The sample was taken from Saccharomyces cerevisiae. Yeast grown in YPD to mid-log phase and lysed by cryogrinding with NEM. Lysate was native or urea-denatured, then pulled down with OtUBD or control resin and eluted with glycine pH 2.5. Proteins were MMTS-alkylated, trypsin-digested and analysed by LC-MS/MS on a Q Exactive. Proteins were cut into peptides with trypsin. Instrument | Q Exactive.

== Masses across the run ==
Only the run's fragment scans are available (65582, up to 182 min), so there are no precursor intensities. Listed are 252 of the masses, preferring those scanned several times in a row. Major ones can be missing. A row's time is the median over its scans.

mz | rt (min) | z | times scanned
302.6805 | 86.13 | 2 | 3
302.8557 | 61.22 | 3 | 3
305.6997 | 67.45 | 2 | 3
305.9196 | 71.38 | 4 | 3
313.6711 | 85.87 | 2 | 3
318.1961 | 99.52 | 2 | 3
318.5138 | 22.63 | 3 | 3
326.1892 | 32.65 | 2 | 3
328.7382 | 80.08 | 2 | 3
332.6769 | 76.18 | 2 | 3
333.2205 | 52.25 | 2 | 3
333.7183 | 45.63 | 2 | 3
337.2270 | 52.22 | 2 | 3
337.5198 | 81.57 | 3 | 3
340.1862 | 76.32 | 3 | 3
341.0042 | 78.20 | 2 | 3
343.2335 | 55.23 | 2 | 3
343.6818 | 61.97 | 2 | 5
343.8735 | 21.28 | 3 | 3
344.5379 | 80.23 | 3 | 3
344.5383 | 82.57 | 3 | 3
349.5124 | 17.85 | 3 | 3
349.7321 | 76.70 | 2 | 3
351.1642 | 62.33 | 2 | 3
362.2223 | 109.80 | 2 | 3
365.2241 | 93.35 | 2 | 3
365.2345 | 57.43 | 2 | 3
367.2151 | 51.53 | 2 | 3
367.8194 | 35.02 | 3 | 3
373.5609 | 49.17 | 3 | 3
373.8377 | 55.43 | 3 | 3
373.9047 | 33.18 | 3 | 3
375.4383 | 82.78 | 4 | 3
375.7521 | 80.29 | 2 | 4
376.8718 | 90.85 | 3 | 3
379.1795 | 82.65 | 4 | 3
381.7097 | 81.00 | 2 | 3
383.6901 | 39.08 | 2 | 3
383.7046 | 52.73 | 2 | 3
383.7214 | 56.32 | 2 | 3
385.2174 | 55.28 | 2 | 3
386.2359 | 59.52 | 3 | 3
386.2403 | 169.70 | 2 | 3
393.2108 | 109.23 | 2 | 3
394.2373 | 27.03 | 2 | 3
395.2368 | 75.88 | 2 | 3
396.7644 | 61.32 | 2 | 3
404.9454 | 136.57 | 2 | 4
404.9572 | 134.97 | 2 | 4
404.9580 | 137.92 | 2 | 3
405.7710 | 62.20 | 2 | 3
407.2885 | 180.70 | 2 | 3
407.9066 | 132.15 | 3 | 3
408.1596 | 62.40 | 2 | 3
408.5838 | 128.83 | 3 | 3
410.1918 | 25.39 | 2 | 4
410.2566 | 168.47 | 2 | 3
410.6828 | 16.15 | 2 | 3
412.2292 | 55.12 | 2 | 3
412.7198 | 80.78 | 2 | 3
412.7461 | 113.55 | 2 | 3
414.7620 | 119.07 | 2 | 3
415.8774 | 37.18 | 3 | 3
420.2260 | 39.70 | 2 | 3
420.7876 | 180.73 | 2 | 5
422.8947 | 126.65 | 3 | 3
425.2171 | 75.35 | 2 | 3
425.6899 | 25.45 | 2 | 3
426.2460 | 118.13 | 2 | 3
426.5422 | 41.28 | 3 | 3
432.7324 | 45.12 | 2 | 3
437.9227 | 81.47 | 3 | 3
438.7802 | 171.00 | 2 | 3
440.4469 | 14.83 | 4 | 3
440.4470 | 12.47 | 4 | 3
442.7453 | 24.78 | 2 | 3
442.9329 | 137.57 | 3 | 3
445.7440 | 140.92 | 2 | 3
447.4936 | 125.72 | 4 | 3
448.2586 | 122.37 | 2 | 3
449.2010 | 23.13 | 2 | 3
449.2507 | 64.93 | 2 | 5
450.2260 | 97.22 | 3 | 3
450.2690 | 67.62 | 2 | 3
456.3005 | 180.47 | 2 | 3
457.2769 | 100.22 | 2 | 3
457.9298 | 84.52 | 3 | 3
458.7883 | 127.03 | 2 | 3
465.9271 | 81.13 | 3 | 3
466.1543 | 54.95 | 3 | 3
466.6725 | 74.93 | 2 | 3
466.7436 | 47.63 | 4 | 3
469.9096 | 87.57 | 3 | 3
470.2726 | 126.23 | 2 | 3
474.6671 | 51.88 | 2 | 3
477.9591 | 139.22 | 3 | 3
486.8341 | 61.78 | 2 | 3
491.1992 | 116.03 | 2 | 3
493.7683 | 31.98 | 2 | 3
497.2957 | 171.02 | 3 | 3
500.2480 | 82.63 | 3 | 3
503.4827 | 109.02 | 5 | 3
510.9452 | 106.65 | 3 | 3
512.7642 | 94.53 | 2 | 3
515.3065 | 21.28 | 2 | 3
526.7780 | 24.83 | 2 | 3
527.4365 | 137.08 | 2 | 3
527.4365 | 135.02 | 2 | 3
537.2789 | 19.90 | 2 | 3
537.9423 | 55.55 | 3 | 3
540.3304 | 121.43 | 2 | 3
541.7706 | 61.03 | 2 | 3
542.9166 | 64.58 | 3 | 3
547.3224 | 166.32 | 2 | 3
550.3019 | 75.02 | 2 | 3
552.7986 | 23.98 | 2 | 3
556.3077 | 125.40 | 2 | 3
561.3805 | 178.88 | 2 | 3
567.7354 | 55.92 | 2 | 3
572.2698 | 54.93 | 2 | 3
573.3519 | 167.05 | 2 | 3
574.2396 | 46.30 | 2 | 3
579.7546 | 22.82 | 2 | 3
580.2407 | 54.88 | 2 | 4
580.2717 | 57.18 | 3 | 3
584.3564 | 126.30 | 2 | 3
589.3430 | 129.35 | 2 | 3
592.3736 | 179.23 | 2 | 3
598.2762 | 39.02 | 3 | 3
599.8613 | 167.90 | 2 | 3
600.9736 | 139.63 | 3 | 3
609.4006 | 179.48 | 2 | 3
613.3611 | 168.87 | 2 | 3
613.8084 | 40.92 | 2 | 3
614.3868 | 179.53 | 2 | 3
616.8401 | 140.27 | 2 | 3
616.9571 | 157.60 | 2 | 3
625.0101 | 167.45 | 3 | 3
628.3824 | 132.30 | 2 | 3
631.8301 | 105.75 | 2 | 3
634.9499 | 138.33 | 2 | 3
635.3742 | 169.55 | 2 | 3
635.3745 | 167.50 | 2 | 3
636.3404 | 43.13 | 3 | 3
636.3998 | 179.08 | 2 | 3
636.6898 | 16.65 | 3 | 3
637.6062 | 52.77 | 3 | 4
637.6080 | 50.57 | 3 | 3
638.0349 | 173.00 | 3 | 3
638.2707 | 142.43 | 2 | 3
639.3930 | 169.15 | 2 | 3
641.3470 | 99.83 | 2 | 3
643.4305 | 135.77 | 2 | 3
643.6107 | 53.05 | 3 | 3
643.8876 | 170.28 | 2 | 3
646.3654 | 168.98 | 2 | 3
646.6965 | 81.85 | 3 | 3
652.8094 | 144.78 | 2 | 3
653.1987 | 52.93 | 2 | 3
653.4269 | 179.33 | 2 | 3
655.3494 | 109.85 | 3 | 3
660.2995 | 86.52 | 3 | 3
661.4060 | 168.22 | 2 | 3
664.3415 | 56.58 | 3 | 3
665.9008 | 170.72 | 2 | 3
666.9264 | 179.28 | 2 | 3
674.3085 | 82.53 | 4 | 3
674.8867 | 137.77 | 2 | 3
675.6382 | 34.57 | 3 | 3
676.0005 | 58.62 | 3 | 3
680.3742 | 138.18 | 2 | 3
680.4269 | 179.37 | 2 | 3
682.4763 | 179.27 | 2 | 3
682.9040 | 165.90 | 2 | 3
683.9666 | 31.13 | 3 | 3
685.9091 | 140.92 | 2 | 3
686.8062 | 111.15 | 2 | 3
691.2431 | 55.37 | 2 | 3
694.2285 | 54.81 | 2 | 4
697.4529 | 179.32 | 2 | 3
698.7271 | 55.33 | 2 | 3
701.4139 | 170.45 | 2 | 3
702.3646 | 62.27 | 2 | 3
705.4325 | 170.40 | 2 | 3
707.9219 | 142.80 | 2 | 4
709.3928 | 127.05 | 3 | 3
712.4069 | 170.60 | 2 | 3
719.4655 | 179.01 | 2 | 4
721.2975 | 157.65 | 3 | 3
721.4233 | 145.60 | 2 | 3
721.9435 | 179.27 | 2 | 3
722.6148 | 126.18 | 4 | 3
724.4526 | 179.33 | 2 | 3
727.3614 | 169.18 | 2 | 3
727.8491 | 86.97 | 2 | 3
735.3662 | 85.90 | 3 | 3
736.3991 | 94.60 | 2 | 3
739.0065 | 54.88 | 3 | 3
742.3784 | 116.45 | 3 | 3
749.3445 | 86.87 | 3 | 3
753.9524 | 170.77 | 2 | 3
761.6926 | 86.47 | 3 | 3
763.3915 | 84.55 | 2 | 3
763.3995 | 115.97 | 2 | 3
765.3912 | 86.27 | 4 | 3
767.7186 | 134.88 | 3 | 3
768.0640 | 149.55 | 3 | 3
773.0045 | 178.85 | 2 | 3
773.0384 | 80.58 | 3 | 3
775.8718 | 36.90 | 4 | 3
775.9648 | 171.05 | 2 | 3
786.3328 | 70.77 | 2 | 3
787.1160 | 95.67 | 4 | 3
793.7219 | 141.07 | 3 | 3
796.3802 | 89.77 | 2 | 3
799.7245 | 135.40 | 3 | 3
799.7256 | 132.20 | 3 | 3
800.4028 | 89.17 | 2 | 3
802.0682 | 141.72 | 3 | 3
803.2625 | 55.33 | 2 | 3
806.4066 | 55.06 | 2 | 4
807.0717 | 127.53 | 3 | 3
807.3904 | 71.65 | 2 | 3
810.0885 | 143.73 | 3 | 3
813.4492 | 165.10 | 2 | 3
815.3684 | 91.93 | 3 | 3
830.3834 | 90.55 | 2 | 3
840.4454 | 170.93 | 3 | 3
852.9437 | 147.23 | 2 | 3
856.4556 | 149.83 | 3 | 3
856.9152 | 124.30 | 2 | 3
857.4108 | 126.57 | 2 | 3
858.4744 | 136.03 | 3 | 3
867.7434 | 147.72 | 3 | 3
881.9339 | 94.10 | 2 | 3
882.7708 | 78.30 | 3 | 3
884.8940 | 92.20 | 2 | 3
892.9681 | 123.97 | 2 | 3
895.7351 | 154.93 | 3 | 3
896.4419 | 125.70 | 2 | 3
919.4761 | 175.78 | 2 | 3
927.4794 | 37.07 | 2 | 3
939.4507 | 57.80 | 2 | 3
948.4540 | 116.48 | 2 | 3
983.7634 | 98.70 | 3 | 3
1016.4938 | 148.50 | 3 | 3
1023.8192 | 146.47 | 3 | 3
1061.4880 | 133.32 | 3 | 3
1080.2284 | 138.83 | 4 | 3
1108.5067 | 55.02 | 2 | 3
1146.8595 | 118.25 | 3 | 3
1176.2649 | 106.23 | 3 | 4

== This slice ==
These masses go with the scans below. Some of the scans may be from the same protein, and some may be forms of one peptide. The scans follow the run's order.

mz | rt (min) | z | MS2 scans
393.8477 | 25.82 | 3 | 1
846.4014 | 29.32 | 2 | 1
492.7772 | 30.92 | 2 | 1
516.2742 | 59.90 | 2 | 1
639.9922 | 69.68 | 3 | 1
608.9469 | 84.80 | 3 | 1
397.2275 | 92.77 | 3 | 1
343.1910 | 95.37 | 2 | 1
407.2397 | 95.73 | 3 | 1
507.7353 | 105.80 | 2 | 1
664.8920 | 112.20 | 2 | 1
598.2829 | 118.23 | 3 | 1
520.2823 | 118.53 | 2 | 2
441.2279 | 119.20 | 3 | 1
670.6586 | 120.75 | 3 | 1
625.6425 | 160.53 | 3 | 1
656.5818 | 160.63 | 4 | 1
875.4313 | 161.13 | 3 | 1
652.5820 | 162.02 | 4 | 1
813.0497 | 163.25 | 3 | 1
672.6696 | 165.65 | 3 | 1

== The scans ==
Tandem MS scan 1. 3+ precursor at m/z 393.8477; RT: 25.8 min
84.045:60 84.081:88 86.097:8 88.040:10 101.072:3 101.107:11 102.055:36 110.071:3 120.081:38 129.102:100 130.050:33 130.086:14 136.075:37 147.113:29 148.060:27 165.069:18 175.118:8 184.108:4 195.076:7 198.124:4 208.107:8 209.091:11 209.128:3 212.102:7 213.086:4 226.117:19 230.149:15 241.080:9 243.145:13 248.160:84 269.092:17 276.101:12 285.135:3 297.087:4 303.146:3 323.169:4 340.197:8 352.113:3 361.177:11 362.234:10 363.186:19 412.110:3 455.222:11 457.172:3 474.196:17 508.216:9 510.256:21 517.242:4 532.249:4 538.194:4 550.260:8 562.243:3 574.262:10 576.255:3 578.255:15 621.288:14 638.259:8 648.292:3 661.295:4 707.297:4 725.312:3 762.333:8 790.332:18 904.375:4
Matches:
  KNPDYREEE (99%)
From: 26S proteasome regulatory subunit RPN1 (RPN1, P38764)
Assigned peaks: 84.05 is imm E-H2O | 84.08 is imm K-NH3 | 88.04 is imm D | 101.11 is a1 | 102.06 is imm E | 130.05 is y1-H2O | 136.08 is imm Y | 148.06 is y1 | 226.12 is b2-NH3 | 243.15 is b2 | 323.17 is b3-NH3 | 340.20 is b3 | 455.22 is b4 | 562.24 is y4 | 707.30 is y5-H2O | 725.31 is y5

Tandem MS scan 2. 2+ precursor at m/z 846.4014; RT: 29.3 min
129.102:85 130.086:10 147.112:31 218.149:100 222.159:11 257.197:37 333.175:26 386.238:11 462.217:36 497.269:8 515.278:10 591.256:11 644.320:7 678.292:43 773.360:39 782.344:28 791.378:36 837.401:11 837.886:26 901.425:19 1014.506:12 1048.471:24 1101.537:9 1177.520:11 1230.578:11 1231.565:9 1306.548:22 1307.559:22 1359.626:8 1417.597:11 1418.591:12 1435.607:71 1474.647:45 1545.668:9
Matches:
  KKEEEEQLSEEDAK (99%)
From: 26S proteasome regulatory subunit RPN1 (RPN1, P38764)
Assigned peaks: 129.10 is y1-H2O | 130.09 is y1-NH3 | 147.11 is y1 | 218.15 is y2 | 257.20 is b2 | 333.18 is y3 | 386.24 is b3 | 462.22 is y4 | 497.27 is b4-H2O | 515.28 is b4 | 591.26 is y5 | 644.32 is b5 | 678.29 is y6 | 773.36 is b6 | 782.34 is y13(2+) | 791.38 is y7 | 837.40 is parent-H2O(2+) | 837.89 is parent-NH3(2+) | 901.43 is b7 | 1014.51 is b8 | 1048.47 is y9 | 1101.54 is b9 | 1177.52 is y10 | 1230.58 is b10 | 1306.55 is y11 | 1307.56 is y11 M+1 | 1359.63 is b11 | 1417.60 is y12-H2O | 1418.59 is y12-NH3 | 1435.61 is y12 | 1474.65 is b12 | 1545.67 is b13

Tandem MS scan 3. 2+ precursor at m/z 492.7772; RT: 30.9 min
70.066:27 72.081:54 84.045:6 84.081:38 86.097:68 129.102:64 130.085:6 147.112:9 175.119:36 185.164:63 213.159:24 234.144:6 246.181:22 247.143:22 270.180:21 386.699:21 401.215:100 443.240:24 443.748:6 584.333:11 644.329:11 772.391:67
Matches:
  VLGAKDPER (99%)
From: tRNA (guanine(10)-N(2))-methyltransferase (TRM11, Q12463)
Assigned peaks: 70.07 is imm P | 72.08 is imm V | 84.05 is imm E-H2O | 84.08 is imm K-NH3 | 86.10 is imm L/I | 175.12 is y1 | 185.16 is a2 | 213.16 is b2 | 270.18 is b3 | 386.70 is y7(2+) | 401.22 is y3 | 443.24 is y8(2+) | 584.33 is b6 | 644.33 is y5 | 772.39 is y7

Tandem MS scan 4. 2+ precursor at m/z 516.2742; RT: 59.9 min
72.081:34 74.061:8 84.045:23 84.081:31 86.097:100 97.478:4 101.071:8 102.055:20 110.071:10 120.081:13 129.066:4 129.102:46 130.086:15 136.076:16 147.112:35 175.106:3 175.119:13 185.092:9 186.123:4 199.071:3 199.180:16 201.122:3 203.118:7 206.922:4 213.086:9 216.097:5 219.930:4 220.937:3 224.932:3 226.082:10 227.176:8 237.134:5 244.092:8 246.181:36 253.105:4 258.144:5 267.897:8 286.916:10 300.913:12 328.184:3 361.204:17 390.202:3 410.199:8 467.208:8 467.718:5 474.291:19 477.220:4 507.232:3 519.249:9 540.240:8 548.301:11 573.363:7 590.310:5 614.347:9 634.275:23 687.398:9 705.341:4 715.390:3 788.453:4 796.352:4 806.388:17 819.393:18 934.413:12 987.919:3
Matches:
  ENTNVLDVK (99%)
From: Nucleoporin NUP84 (NUP84, P52891)
Assigned peaks: 72.08 is imm V | 74.06 is imm T | 84.05 is imm E-H2O | 84.08 is imm K-NH3 | 86.10 is imm L/I | 102.06 is a1 | 129.10 is y1-H2O | 130.09 is y1-NH3 | 147.11 is y1 | 216.10 is a2 | 226.08 is b2-H2O | 244.09 is b2 | 246.18 is y2 | 328.18 is internal-VLD | 361.20 is y3 | 474.29 is y4 | 540.24 is b5-H2O | 573.36 is y5 | 687.40 is y6 | 788.45 is y7

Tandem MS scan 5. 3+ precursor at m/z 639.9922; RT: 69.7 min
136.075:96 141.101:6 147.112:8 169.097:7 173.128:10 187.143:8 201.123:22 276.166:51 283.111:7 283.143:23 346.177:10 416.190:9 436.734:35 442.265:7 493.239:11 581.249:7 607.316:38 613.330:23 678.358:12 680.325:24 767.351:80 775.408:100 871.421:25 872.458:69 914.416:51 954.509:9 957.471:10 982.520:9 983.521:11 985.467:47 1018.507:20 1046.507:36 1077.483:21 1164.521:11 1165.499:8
Matches:
  M[+15.9949]YNRPPVTAPPAPAYTR (90%)
From: Uncharacterized membrane protein YLR326W (YLR326W, Q06170)
Assigned peaks: 136.08 is imm Y | 141.10 is internal-AP-CO | 169.10 is internal-AP | 173.13 is internal-VT-CO | 201.12 is internal-VT | 276.17 is y2 | 283.11 is a2 | 436.73 is y8(2+) | 493.24 is y4-NH3 | 581.25 is b4 | 607.32 is y5 | 678.36 is y6 | 775.41 is y7 | 872.46 is y8 | 1018.51 is a9 | 1046.51 is b9

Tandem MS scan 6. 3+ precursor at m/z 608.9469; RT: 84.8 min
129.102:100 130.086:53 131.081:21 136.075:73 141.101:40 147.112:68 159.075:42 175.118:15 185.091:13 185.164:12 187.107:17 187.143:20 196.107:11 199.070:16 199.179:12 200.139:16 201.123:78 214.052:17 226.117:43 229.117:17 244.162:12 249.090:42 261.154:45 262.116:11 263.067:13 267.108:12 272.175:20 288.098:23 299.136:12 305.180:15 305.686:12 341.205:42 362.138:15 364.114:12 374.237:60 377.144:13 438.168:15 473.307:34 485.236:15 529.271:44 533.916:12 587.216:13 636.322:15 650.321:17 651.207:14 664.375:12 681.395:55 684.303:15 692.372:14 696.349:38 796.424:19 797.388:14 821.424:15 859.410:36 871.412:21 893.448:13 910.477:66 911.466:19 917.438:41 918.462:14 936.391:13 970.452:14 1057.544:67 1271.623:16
Matches:
  GTM[+15.9949]TM[+15.9949]DVFNDAHVLNK (99%)
From: 26S proteasome regulatory subunit RPN1 (RPN1, P38764)
Assigned peaks: 129.10 is y1-H2O | 130.09 is y1-NH3 | 131.08 is y2(2+) | 147.11 is y1 | 159.08 is b2 | 249.09 is internal-TM[+15.9949] | 261.15 is y2 | 262.12 is internal-FN | 263.07 is internal-M[+15.9949]D | 288.10 is b3-H2O | 305.69 is y5(2+) | 341.21 is y6(2+) | 362.14 is internal-M[+15.9949]DV | 364.11 is internal-TM[+15.9949]D | 374.24 is y3 | 377.14 is internal-FND | 438.17 is internal-NDAH | 473.31 is y4 | 529.27 is y9(2+) | 636.32 is y11(2+) | 651.21 is b6-H2O | 664.38 is y6-NH3 | 681.40 is y6 | 796.42 is y7 | 893.45 is y8-NH3 | 910.48 is y8 | 1057.54 is y9 | 1271.62 is y11

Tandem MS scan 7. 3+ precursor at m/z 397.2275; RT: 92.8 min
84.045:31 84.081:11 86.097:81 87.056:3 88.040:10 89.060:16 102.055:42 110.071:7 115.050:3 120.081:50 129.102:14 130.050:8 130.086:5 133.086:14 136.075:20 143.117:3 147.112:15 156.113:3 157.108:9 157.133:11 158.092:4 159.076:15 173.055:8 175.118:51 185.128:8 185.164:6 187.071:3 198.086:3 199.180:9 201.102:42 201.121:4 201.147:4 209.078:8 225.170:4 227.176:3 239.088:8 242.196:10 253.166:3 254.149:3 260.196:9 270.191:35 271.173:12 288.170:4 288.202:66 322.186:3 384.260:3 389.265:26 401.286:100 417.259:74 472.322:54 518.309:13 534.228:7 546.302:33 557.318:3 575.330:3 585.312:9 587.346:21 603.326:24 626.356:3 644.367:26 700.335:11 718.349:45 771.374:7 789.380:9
Matches: unidentified

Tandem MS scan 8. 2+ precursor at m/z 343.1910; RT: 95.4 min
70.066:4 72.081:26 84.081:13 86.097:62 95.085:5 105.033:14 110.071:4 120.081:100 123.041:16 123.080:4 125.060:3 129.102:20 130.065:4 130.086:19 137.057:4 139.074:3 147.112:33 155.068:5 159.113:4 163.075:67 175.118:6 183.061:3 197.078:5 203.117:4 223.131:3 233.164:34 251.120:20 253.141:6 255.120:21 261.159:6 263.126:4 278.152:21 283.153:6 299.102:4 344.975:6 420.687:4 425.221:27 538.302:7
Matches: not identified

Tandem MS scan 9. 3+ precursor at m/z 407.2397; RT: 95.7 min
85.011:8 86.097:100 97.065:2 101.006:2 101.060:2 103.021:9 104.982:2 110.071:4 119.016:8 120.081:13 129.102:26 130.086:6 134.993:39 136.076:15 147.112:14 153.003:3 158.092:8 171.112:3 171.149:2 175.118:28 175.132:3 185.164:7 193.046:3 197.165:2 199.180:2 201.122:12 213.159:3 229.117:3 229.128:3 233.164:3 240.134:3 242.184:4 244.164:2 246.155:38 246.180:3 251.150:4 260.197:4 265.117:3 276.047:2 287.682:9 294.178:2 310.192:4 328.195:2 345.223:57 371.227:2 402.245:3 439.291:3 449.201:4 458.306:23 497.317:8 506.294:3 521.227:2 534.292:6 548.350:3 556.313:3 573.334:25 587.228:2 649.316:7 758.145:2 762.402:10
Matches:
  LKEYLDLVAR (98%)
From: Nucleoporin NUP84 (NUP84, P52891)
Assigned peaks: 86.10 is imm L/I | 136.08 is imm Y | 158.09 is y1-NH3 | 171.11 is internal-VA | 175.12 is y1 | 185.16 is internal-LV-CO | 201.12 is internal-LD-CO | 213.16 is internal-LV | 229.12 is internal-LD | 229.13 is y2-NH3 | 242.18 is b2 | 246.16 is y2 | 328.20 is y3-NH3 | 345.22 is y3 | 371.23 is b3 | 458.31 is y4 | 506.29 is a4 | 521.23 is internal-EYLD | 534.29 is b4 | 556.31 is y5-NH3 | 573.33 is y5 | 762.40 is b6

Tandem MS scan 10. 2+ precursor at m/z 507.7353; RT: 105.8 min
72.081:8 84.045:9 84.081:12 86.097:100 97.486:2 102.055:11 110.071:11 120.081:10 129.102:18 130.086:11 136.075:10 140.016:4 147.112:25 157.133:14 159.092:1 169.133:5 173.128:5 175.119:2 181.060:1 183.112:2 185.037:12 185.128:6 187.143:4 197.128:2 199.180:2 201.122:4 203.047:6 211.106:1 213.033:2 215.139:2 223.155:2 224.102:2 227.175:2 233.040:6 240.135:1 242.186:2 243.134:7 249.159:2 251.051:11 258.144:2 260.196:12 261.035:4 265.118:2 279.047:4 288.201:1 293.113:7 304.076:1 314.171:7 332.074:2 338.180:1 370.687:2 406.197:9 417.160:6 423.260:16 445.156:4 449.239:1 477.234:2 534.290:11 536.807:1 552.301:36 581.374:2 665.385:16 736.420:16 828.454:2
Matches:
  EC[+45.9877]AIEYLK (99%)
From: Mitochondrial outer membrane protein OM14 (OM14, P38325)
Assigned peaks: 84.05 is imm E-H2O | 84.08 is imm K-NH3 | 86.10 is imm L/I | 102.06 is a1 | 129.10 is y1-H2O | 130.09 is y1-NH3 | 136.08 is imm Y | 147.11 is y1 | 157.13 is internal-AI-CO | 185.13 is internal-AI | 215.14 is internal-IE-CO | 242.19 is y2-H2O | 243.13 is internal-IE | 251.05 is a2 | 260.20 is y2 | 261.04 is b2-H2O | 265.12 is internal-EY-CO | 279.05 is b2 | 293.11 is internal-EY | 314.17 is internal-AIE | 332.07 is b3-H2O | 406.20 is internal-IEY | 423.26 is y3 | 445.16 is b4-H2O | 477.23 is internal-AIEY | 534.29 is y4-H2O | 552.30 is y4 | 665.39 is y5 | 736.42 is y6

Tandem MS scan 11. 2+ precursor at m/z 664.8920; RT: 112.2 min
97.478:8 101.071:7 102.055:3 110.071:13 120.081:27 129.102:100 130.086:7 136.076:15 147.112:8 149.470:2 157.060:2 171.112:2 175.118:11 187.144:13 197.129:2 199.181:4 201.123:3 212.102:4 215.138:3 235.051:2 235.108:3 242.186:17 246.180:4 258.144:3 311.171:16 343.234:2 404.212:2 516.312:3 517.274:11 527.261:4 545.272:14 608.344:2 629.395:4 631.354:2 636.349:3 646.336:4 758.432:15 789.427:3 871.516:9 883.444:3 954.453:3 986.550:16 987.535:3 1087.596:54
Matches:
  LKTDLELLVER (99%)
From: 26S proteasome regulatory subunit RPN1 (RPN1, P38764)
Assigned peaks: 102.06 is imm E | 175.12 is y1 | 242.19 is b2 | 343.23 is b3 | 516.31 is y4 | 608.34 is y10(2+) | 629.40 is y5 | 758.43 is y6 | 871.52 is y7 | 986.55 is y8 | 1087.60 is y9

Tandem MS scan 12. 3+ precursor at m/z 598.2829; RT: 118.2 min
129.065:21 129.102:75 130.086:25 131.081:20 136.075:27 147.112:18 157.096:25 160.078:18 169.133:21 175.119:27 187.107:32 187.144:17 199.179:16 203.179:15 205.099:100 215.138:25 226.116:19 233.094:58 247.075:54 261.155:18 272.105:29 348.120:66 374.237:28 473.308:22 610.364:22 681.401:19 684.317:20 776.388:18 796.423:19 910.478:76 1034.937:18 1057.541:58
Relative to scan 6, this peptide measures about 31.99 Da lighter. The peaks in common include that scan's y2, y2(2+), y3, y4, y6, y7, y8 and y9.
Matches:
  GTMTMDVFNDAHVLNK (99%)
From: 26S proteasome regulatory subunit RPN1 (RPN1, P38764)
Assigned peaks: 129.10 is y1-H2O | 130.09 is y1-NH3 | 131.08 is y2(2+) | 147.11 is y1 | 261.16 is y2 | 272.11 is b3-H2O | 348.12 is internal-TMD | 374.24 is y3 | 473.31 is y4 | 610.36 is y5 | 681.40 is y6 | 796.42 is y7 | 910.48 is y8 | 1057.54 is y9

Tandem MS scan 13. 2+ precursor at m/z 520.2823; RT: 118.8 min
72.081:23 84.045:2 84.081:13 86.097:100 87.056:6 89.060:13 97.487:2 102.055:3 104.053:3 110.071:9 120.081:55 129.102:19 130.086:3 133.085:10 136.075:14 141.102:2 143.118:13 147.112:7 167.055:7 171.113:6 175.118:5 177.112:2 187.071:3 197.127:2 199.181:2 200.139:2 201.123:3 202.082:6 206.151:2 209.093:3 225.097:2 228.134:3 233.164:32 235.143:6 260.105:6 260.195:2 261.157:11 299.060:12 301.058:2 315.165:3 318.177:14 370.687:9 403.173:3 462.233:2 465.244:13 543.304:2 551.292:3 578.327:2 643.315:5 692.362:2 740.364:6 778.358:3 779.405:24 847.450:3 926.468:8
Matches:
  LFSNLFGNK (99%)
From: ADP-ribosylation factor 1 (ARF1, P11076) (or a close relative)
Assigned peaks: 84.08 is imm K-NH3 | 86.10 is imm L/I | 87.06 is imm N | 120.08 is imm F | 129.10 is y1-H2O | 130.09 is y1-NH3 | 147.11 is y1 | 200.14 is internal-NL-CO | 202.08 is internal-SN | 228.13 is internal-NL | 233.16 is a2 | 261.16 is b2 | 315.17 is internal-SNL | 318.18 is y3 | 462.23 is b4 | 465.24 is y4 | 578.33 is y5 | 779.41 is b7 | 926.47 is y8

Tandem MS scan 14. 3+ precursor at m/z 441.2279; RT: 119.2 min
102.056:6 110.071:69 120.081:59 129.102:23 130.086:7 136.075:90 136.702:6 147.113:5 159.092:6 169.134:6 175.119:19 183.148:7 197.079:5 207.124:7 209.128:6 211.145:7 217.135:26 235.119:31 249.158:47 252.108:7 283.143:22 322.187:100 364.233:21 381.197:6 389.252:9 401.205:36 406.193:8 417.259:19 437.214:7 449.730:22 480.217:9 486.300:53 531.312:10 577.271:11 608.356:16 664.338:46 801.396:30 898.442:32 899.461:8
Matches:
  LYFPHNLDFR (99%)
From: DNA-directed RNA polymerase, mitochondrial (RPO41, P13433)
Assigned peaks: 110.07 is imm H | 120.08 is imm F | 136.08 is imm Y | 175.12 is y1 | 207.12 is internal-PH-CO | 235.12 is internal-PH | 249.16 is a2 | 252.11 is internal-HN | 322.19 is y2 | 401.21 is y6(2+) | 437.21 is y3 | 449.73 is y7(2+) | 480.22 is internal-HNLD | 577.27 is internal-PHNLD | 664.34 is y5 | 801.40 is y6 | 898.44 is y7

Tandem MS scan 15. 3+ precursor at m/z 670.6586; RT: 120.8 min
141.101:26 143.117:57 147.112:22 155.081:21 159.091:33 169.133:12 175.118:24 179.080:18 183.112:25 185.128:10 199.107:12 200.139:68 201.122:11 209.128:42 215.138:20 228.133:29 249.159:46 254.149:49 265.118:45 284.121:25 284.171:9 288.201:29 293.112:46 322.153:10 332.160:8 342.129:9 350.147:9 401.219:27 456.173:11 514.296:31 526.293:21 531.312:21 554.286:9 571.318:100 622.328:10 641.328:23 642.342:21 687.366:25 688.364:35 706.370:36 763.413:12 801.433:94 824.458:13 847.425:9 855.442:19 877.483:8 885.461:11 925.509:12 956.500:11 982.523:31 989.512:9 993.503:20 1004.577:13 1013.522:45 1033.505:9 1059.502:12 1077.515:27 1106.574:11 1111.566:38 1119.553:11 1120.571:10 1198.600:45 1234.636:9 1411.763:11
Matches:
  GIYEYWGQGTTLDELHK (99%)
From: tRNA (guanine(10)-N(2))-methyltransferase (TRM11, Q12463)
Assigned peaks: 143.12 is a2 | 147.11 is y1 | 159.09 is imm W | 284.17 is y2 | 526.29 is y4 | 641.33 is y5 | 956.50 is y8 | 1013.52 is y9 | 1198.60 is y11

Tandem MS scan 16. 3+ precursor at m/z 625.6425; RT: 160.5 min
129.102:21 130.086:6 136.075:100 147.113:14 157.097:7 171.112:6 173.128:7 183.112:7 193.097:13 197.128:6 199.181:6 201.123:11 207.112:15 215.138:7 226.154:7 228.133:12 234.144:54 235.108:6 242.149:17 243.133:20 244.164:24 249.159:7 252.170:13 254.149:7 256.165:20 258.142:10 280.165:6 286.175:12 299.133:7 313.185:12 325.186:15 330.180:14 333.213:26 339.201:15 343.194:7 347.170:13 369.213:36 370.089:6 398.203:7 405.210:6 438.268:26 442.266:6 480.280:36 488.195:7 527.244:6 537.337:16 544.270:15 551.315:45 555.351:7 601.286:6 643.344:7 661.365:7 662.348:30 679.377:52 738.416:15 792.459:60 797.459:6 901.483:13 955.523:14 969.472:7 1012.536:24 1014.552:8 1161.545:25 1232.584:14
Matches:
  LNSASAVAC[+45.9877]GYLQAFVSK (99%)
From: Mitochondrial outer membrane protein OM14 (OM14, P38325)
Assigned peaks: 129.10 is y1-H2O | 130.09 is y1-NH3 | 136.08 is imm Y | 147.11 is y1 | 171.11 is internal-AV | 228.13 is b2 | 234.14 is y2 | 242.15 is internal-LQ | 258.14 is internal-SAV | 313.19 is internal-LQA | 333.21 is y3 | 347.17 is internal-QAF | 370.09 is internal-C[+45.9877]GY | 405.21 is internal-YLQ | 480.28 is y4 | 527.24 is b6-NH3 | 544.27 is b6 | 551.32 is y5 | 643.34 is b7 | 661.37 is y6-H2O | 662.35 is y6-NH3 | 679.38 is y6 | 792.46 is y7 | 955.52 is y8 | 1012.54 is y9 | 1161.55 is y10 | 1232.58 is y11

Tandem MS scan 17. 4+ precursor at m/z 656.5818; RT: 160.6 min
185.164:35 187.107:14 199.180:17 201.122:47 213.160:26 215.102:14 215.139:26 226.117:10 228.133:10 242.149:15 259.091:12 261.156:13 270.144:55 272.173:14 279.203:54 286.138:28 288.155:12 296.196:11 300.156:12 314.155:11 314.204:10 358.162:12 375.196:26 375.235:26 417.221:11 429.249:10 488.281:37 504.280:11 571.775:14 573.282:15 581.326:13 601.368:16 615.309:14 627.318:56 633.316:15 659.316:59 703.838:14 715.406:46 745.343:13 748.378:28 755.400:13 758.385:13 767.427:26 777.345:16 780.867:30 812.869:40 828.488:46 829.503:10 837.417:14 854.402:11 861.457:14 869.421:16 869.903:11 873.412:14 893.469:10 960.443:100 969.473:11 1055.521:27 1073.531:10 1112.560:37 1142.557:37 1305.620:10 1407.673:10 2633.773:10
Matches:
  SSLADVLSILAM[+15.9949]TYSENGKHDSLR (99%)
From: 26S proteasome regulatory subunit RPN1 (RPN1, P38764)
Assigned peaks: 270.14 is b3-H2O | 286.14 is internal-ADV | 288.16 is b3 | 296.20 is internal-LSI-H2O | 300.16 is internal-LAD | 314.20 is internal-LSI | 375.24 is y3 | 571.78 is y10(2+) | 573.28 is b6 | 627.32 is y5 | 703.84 is y12(2+) | 755.40 is b8-H2O | 777.35 is y13(2+) | 812.87 is y14(2+) | 837.42 is y15-CH4SO(2+) | 869.42 is y15(2+) | 969.47 is y17(2+) | 1055.52 is y9 | 1142.56 is y10 | 1305.62 is y11

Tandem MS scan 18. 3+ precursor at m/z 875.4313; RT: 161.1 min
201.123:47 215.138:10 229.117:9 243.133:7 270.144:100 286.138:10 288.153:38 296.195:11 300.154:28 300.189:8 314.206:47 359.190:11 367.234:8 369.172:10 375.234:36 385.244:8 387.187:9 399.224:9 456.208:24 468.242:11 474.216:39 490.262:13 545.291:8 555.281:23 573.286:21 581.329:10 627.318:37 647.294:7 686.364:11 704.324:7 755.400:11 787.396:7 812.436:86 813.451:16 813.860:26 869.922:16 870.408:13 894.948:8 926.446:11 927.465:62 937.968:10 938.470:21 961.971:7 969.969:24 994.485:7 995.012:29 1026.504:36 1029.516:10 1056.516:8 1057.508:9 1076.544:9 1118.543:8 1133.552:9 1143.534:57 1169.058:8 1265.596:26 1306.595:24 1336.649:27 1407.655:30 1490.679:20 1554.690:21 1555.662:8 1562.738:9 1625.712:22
Relative to scan 17, this peptide measures about 0.97 Da heavier. Recurring here: that scan's b3, b6, y3 and y5. Shifted by that mass, divided by the ion's charge: that scan's y9 to 1056.52, y10 to 1143.53, y11 to 1306.60, y12(2+) to 704.32, y15(2+) to 869.92.
Matches:
  SSLADVLSILAM[+15.9949]TYSEN[+0.9840]GKHDSLR (99%)
From: 26S proteasome regulatory subunit RPN1 (RPN1, P38764)
Assigned peaks: 201.12 is internal-SL | 270.14 is b3-H2O | 286.14 is internal-ADV | 288.15 is b3 | 296.20 is internal-LSI-H2O | 300.15 is internal-LAD | 300.19 is internal-VLS | 314.21 is internal-LSI | 359.19 is b4 | 375.23 is y3 | 385.24 is internal-SILA | 387.19 is internal-SLAD | 399.22 is internal-LADV | 456.21 is b5-H2O | 474.22 is b5 | 490.26 is y4 | 545.29 is a6 | 555.28 is b6-H2O | 573.29 is b6 | 627.32 is y5 | 686.36 is b7 | 704.32 is y12(2+) | 755.40 is b8-H2O | 812.44 is y7 | 869.92 is y15(2+) | 926.45 is y16(2+) | 927.47 is y8 | 937.97 is y17-CH4SO(2+) | 938.47 is y17-CH4SO(2+) M+1 | 969.97 is y17(2+) | 1026.50 is y18(2+) | 1056.52 is y9 | 1133.55 is y20(2+) | 1143.53 is y10 | 1169.06 is b22(2+) | 1306.60 is y11 | 1407.66 is y12 | 1490.68 is y13-CH4SO | 1554.69 is y13 | 1625.71 is y14

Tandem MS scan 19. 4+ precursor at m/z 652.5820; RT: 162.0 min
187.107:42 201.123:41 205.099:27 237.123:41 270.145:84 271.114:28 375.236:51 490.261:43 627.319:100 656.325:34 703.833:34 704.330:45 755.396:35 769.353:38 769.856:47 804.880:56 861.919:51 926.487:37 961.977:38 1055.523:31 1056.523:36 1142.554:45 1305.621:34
Against scan 17, this peptide measures about 16.00 Da lighter. Shared peaks include scan 17's y3, y5, y9, y10, y11 and y12(2+). Shifted by that mass, divided by the ion's charge: scan 17's y13(2+) to 769.35, y14(2+) to 804.88.
Matches:
  SSLADVLSILAMTYSENGKHDSLR (90%)
From: 26S proteasome regulatory subunit RPN1 (RPN1, P38764)
Assigned peaks: 201.12 is internal-SL | 237.12 is y4-NH3(2+) | 270.15 is b3-H2O | 375.24 is y3 | 490.26 is y4 | 627.32 is y5 | 703.83 is y12(2+) | 704.33 is y12(2+) M+1 | 755.40 is b8-H2O | 769.35 is y13(2+) | 769.86 is y13(2+) M+1 | 804.88 is y14(2+) | 926.49 is y8 | 1055.52 is y9 | 1056.52 is y9 M+1 | 1142.55 is y10 | 1305.62 is y11

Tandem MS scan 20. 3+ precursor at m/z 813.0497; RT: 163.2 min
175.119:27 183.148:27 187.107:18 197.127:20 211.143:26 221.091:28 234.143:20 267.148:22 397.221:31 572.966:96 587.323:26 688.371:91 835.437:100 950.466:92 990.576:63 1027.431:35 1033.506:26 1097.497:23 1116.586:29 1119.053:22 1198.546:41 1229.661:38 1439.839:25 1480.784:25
Matches:
  YGESSQFLDVLTM[+15.9949]DFTNNALR (90%)
From: tRNA (guanine(10)-N(2))-methyltransferase (TRM11, Q12463)
Assigned peaks: 175.12 is y1 | 221.09 is b2 | 587.32 is y5 | 688.37 is y6 | 835.44 is y7 | 950.47 is y8 | 1027.43 is b9 | 1033.51 is y9-CH4SO | 1097.50 is y9 | 1198.55 is y10

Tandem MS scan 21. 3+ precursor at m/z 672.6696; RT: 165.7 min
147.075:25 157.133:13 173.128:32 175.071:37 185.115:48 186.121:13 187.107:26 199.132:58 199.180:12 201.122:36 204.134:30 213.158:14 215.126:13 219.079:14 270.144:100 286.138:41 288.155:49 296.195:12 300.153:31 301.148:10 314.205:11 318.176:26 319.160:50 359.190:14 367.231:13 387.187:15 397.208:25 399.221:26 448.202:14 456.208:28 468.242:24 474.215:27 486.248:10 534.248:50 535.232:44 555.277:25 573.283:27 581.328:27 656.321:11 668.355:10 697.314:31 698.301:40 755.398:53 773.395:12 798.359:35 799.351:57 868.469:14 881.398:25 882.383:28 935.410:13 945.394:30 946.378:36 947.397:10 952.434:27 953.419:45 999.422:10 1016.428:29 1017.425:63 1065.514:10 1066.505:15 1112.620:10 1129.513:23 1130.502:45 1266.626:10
Compared with scan 18, this peptide measures about 608.29 Da lighter. Recurring here: that scan's b3, b4, b5 and b6. Moved by the same mass: scan 18's y11 to 698.30 (y6 here), y14 to 1017.43 (y9 here).
Matches:
  SSLADVLSILAM[+15.9949]TYSEN[+0.9840]GK (90%)
From: 26S proteasome regulatory subunit RPN1 (RPN1, P38764)
Assigned peaks: 147.08 is a2 | 173.13 is internal-SL-CO | 175.07 is b2 | 186.12 is y2-H2O | 187.11 is y2-NH3 | 201.12 is internal-SL | 204.13 is y2 | 213.16 is internal-VL | 219.08 is internal-AM[+15.9949] | 270.14 is b3-H2O | 286.14 is internal-ADV | 288.16 is b3 | 296.20 is internal-LSI-H2O | 300.15 is internal-LAD | 301.15 is y3-H2O | 314.21 is internal-LSI | 319.16 is y3 | 359.19 is b4 | 387.19 is internal-SLAD | 399.22 is internal-LADV | 448.20 is y4 | 456.21 is b5-H2O | 474.22 is b5 | 535.23 is y5 | 555.28 is b6-H2O | 573.28 is b6 | 668.36 is b7-H2O | 698.30 is y6 | 755.40 is b8-H2O | 773.40 is b8 | 799.35 is y7 | 868.47 is b9-H2O | 882.38 is y8-CH4SO | 946.38 is y8 | 953.42 is y9-CH4SO | 999.42 is y9-H2O | 1017.43 is y9 | 1066.51 is y10-CH4SO | 1130.50 is y10

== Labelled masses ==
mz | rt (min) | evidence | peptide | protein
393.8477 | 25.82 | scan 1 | KNPDYREEE | RPN1
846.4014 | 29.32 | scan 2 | KKEEEEQLSEEDAK | RPN1
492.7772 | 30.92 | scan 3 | VLGAKDPER | TRM11
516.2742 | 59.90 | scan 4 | ENTNVLDVK | NUP84
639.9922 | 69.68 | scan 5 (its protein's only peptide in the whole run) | M[+15.9949]YNRPPVTAPPAPAYTR | YLR326W (rests on one peptide)
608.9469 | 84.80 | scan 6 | GTM[+15.9949]TM[+15.9949]DVFNDAHVLNK | RPN1
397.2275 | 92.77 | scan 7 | unassigned | -
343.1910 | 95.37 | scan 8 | unassigned | -
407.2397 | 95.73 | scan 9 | LKEYLDLVAR | NUP84
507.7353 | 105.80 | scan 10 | EC[+45.9877]AIEYLK | OM14
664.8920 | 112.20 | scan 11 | LKTDLELLVER | RPN1
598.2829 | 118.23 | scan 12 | GTMTMDVFNDAHVLNK | RPN1
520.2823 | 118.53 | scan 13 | LFSNLFGNK | ARF1 (or a close relative)
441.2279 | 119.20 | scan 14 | LYFPHNLDFR | RPO41
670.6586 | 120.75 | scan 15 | GIYEYWGQGTTLDELHK | TRM11
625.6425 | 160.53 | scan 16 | LNSASAVAC[+45.9877]GYLQAFVSK | OM14
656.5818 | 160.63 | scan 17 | SSLADVLSILAM[+15.9949]TYSENGKHDSLR | RPN1
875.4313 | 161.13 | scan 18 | SSLADVLSILAM[+15.9949]TYSEN[+0.9840]GKHDSLR | RPN1
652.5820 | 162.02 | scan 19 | SSLADVLSILAMTYSENGKHDSLR | RPN1
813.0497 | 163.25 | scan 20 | YGESSQFLDVLTM[+15.9949]DFTNNALR | TRM11
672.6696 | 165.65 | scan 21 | SSLADVLSILAM[+15.9949]TYSEN[+0.9840]GK | RPN1

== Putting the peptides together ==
- Scans 1, 2, 6, 11, 12, 17, 18, 19 and 21: 6 peptides of 26S proteasome regulatory subunit RPN1 (RPN1, P38764). These scans cover residues 31-55, 113-136, 860-875 and 985-993 of its 993 residues.
- Scans 3, 15 and 20: 3 peptides of tRNA (guanine(10)-N(2))-methyltransferase (TRM11, Q12463). These scans cover residues 65-81, 260-280 and 302-310 of its 433 residues.
- Scans 4 and 9: 2 peptides of Nucleoporin NUP84 (NUP84, P52891). These scans cover residues 164-172 and 711-720 of its 726 residues.
- Scans 10 and 16: 2 peptides of Mitochondrial outer membrane protein OM14 (OM14, P38325). These scans cover residues 28-35 and 38-55 of its 134 residues.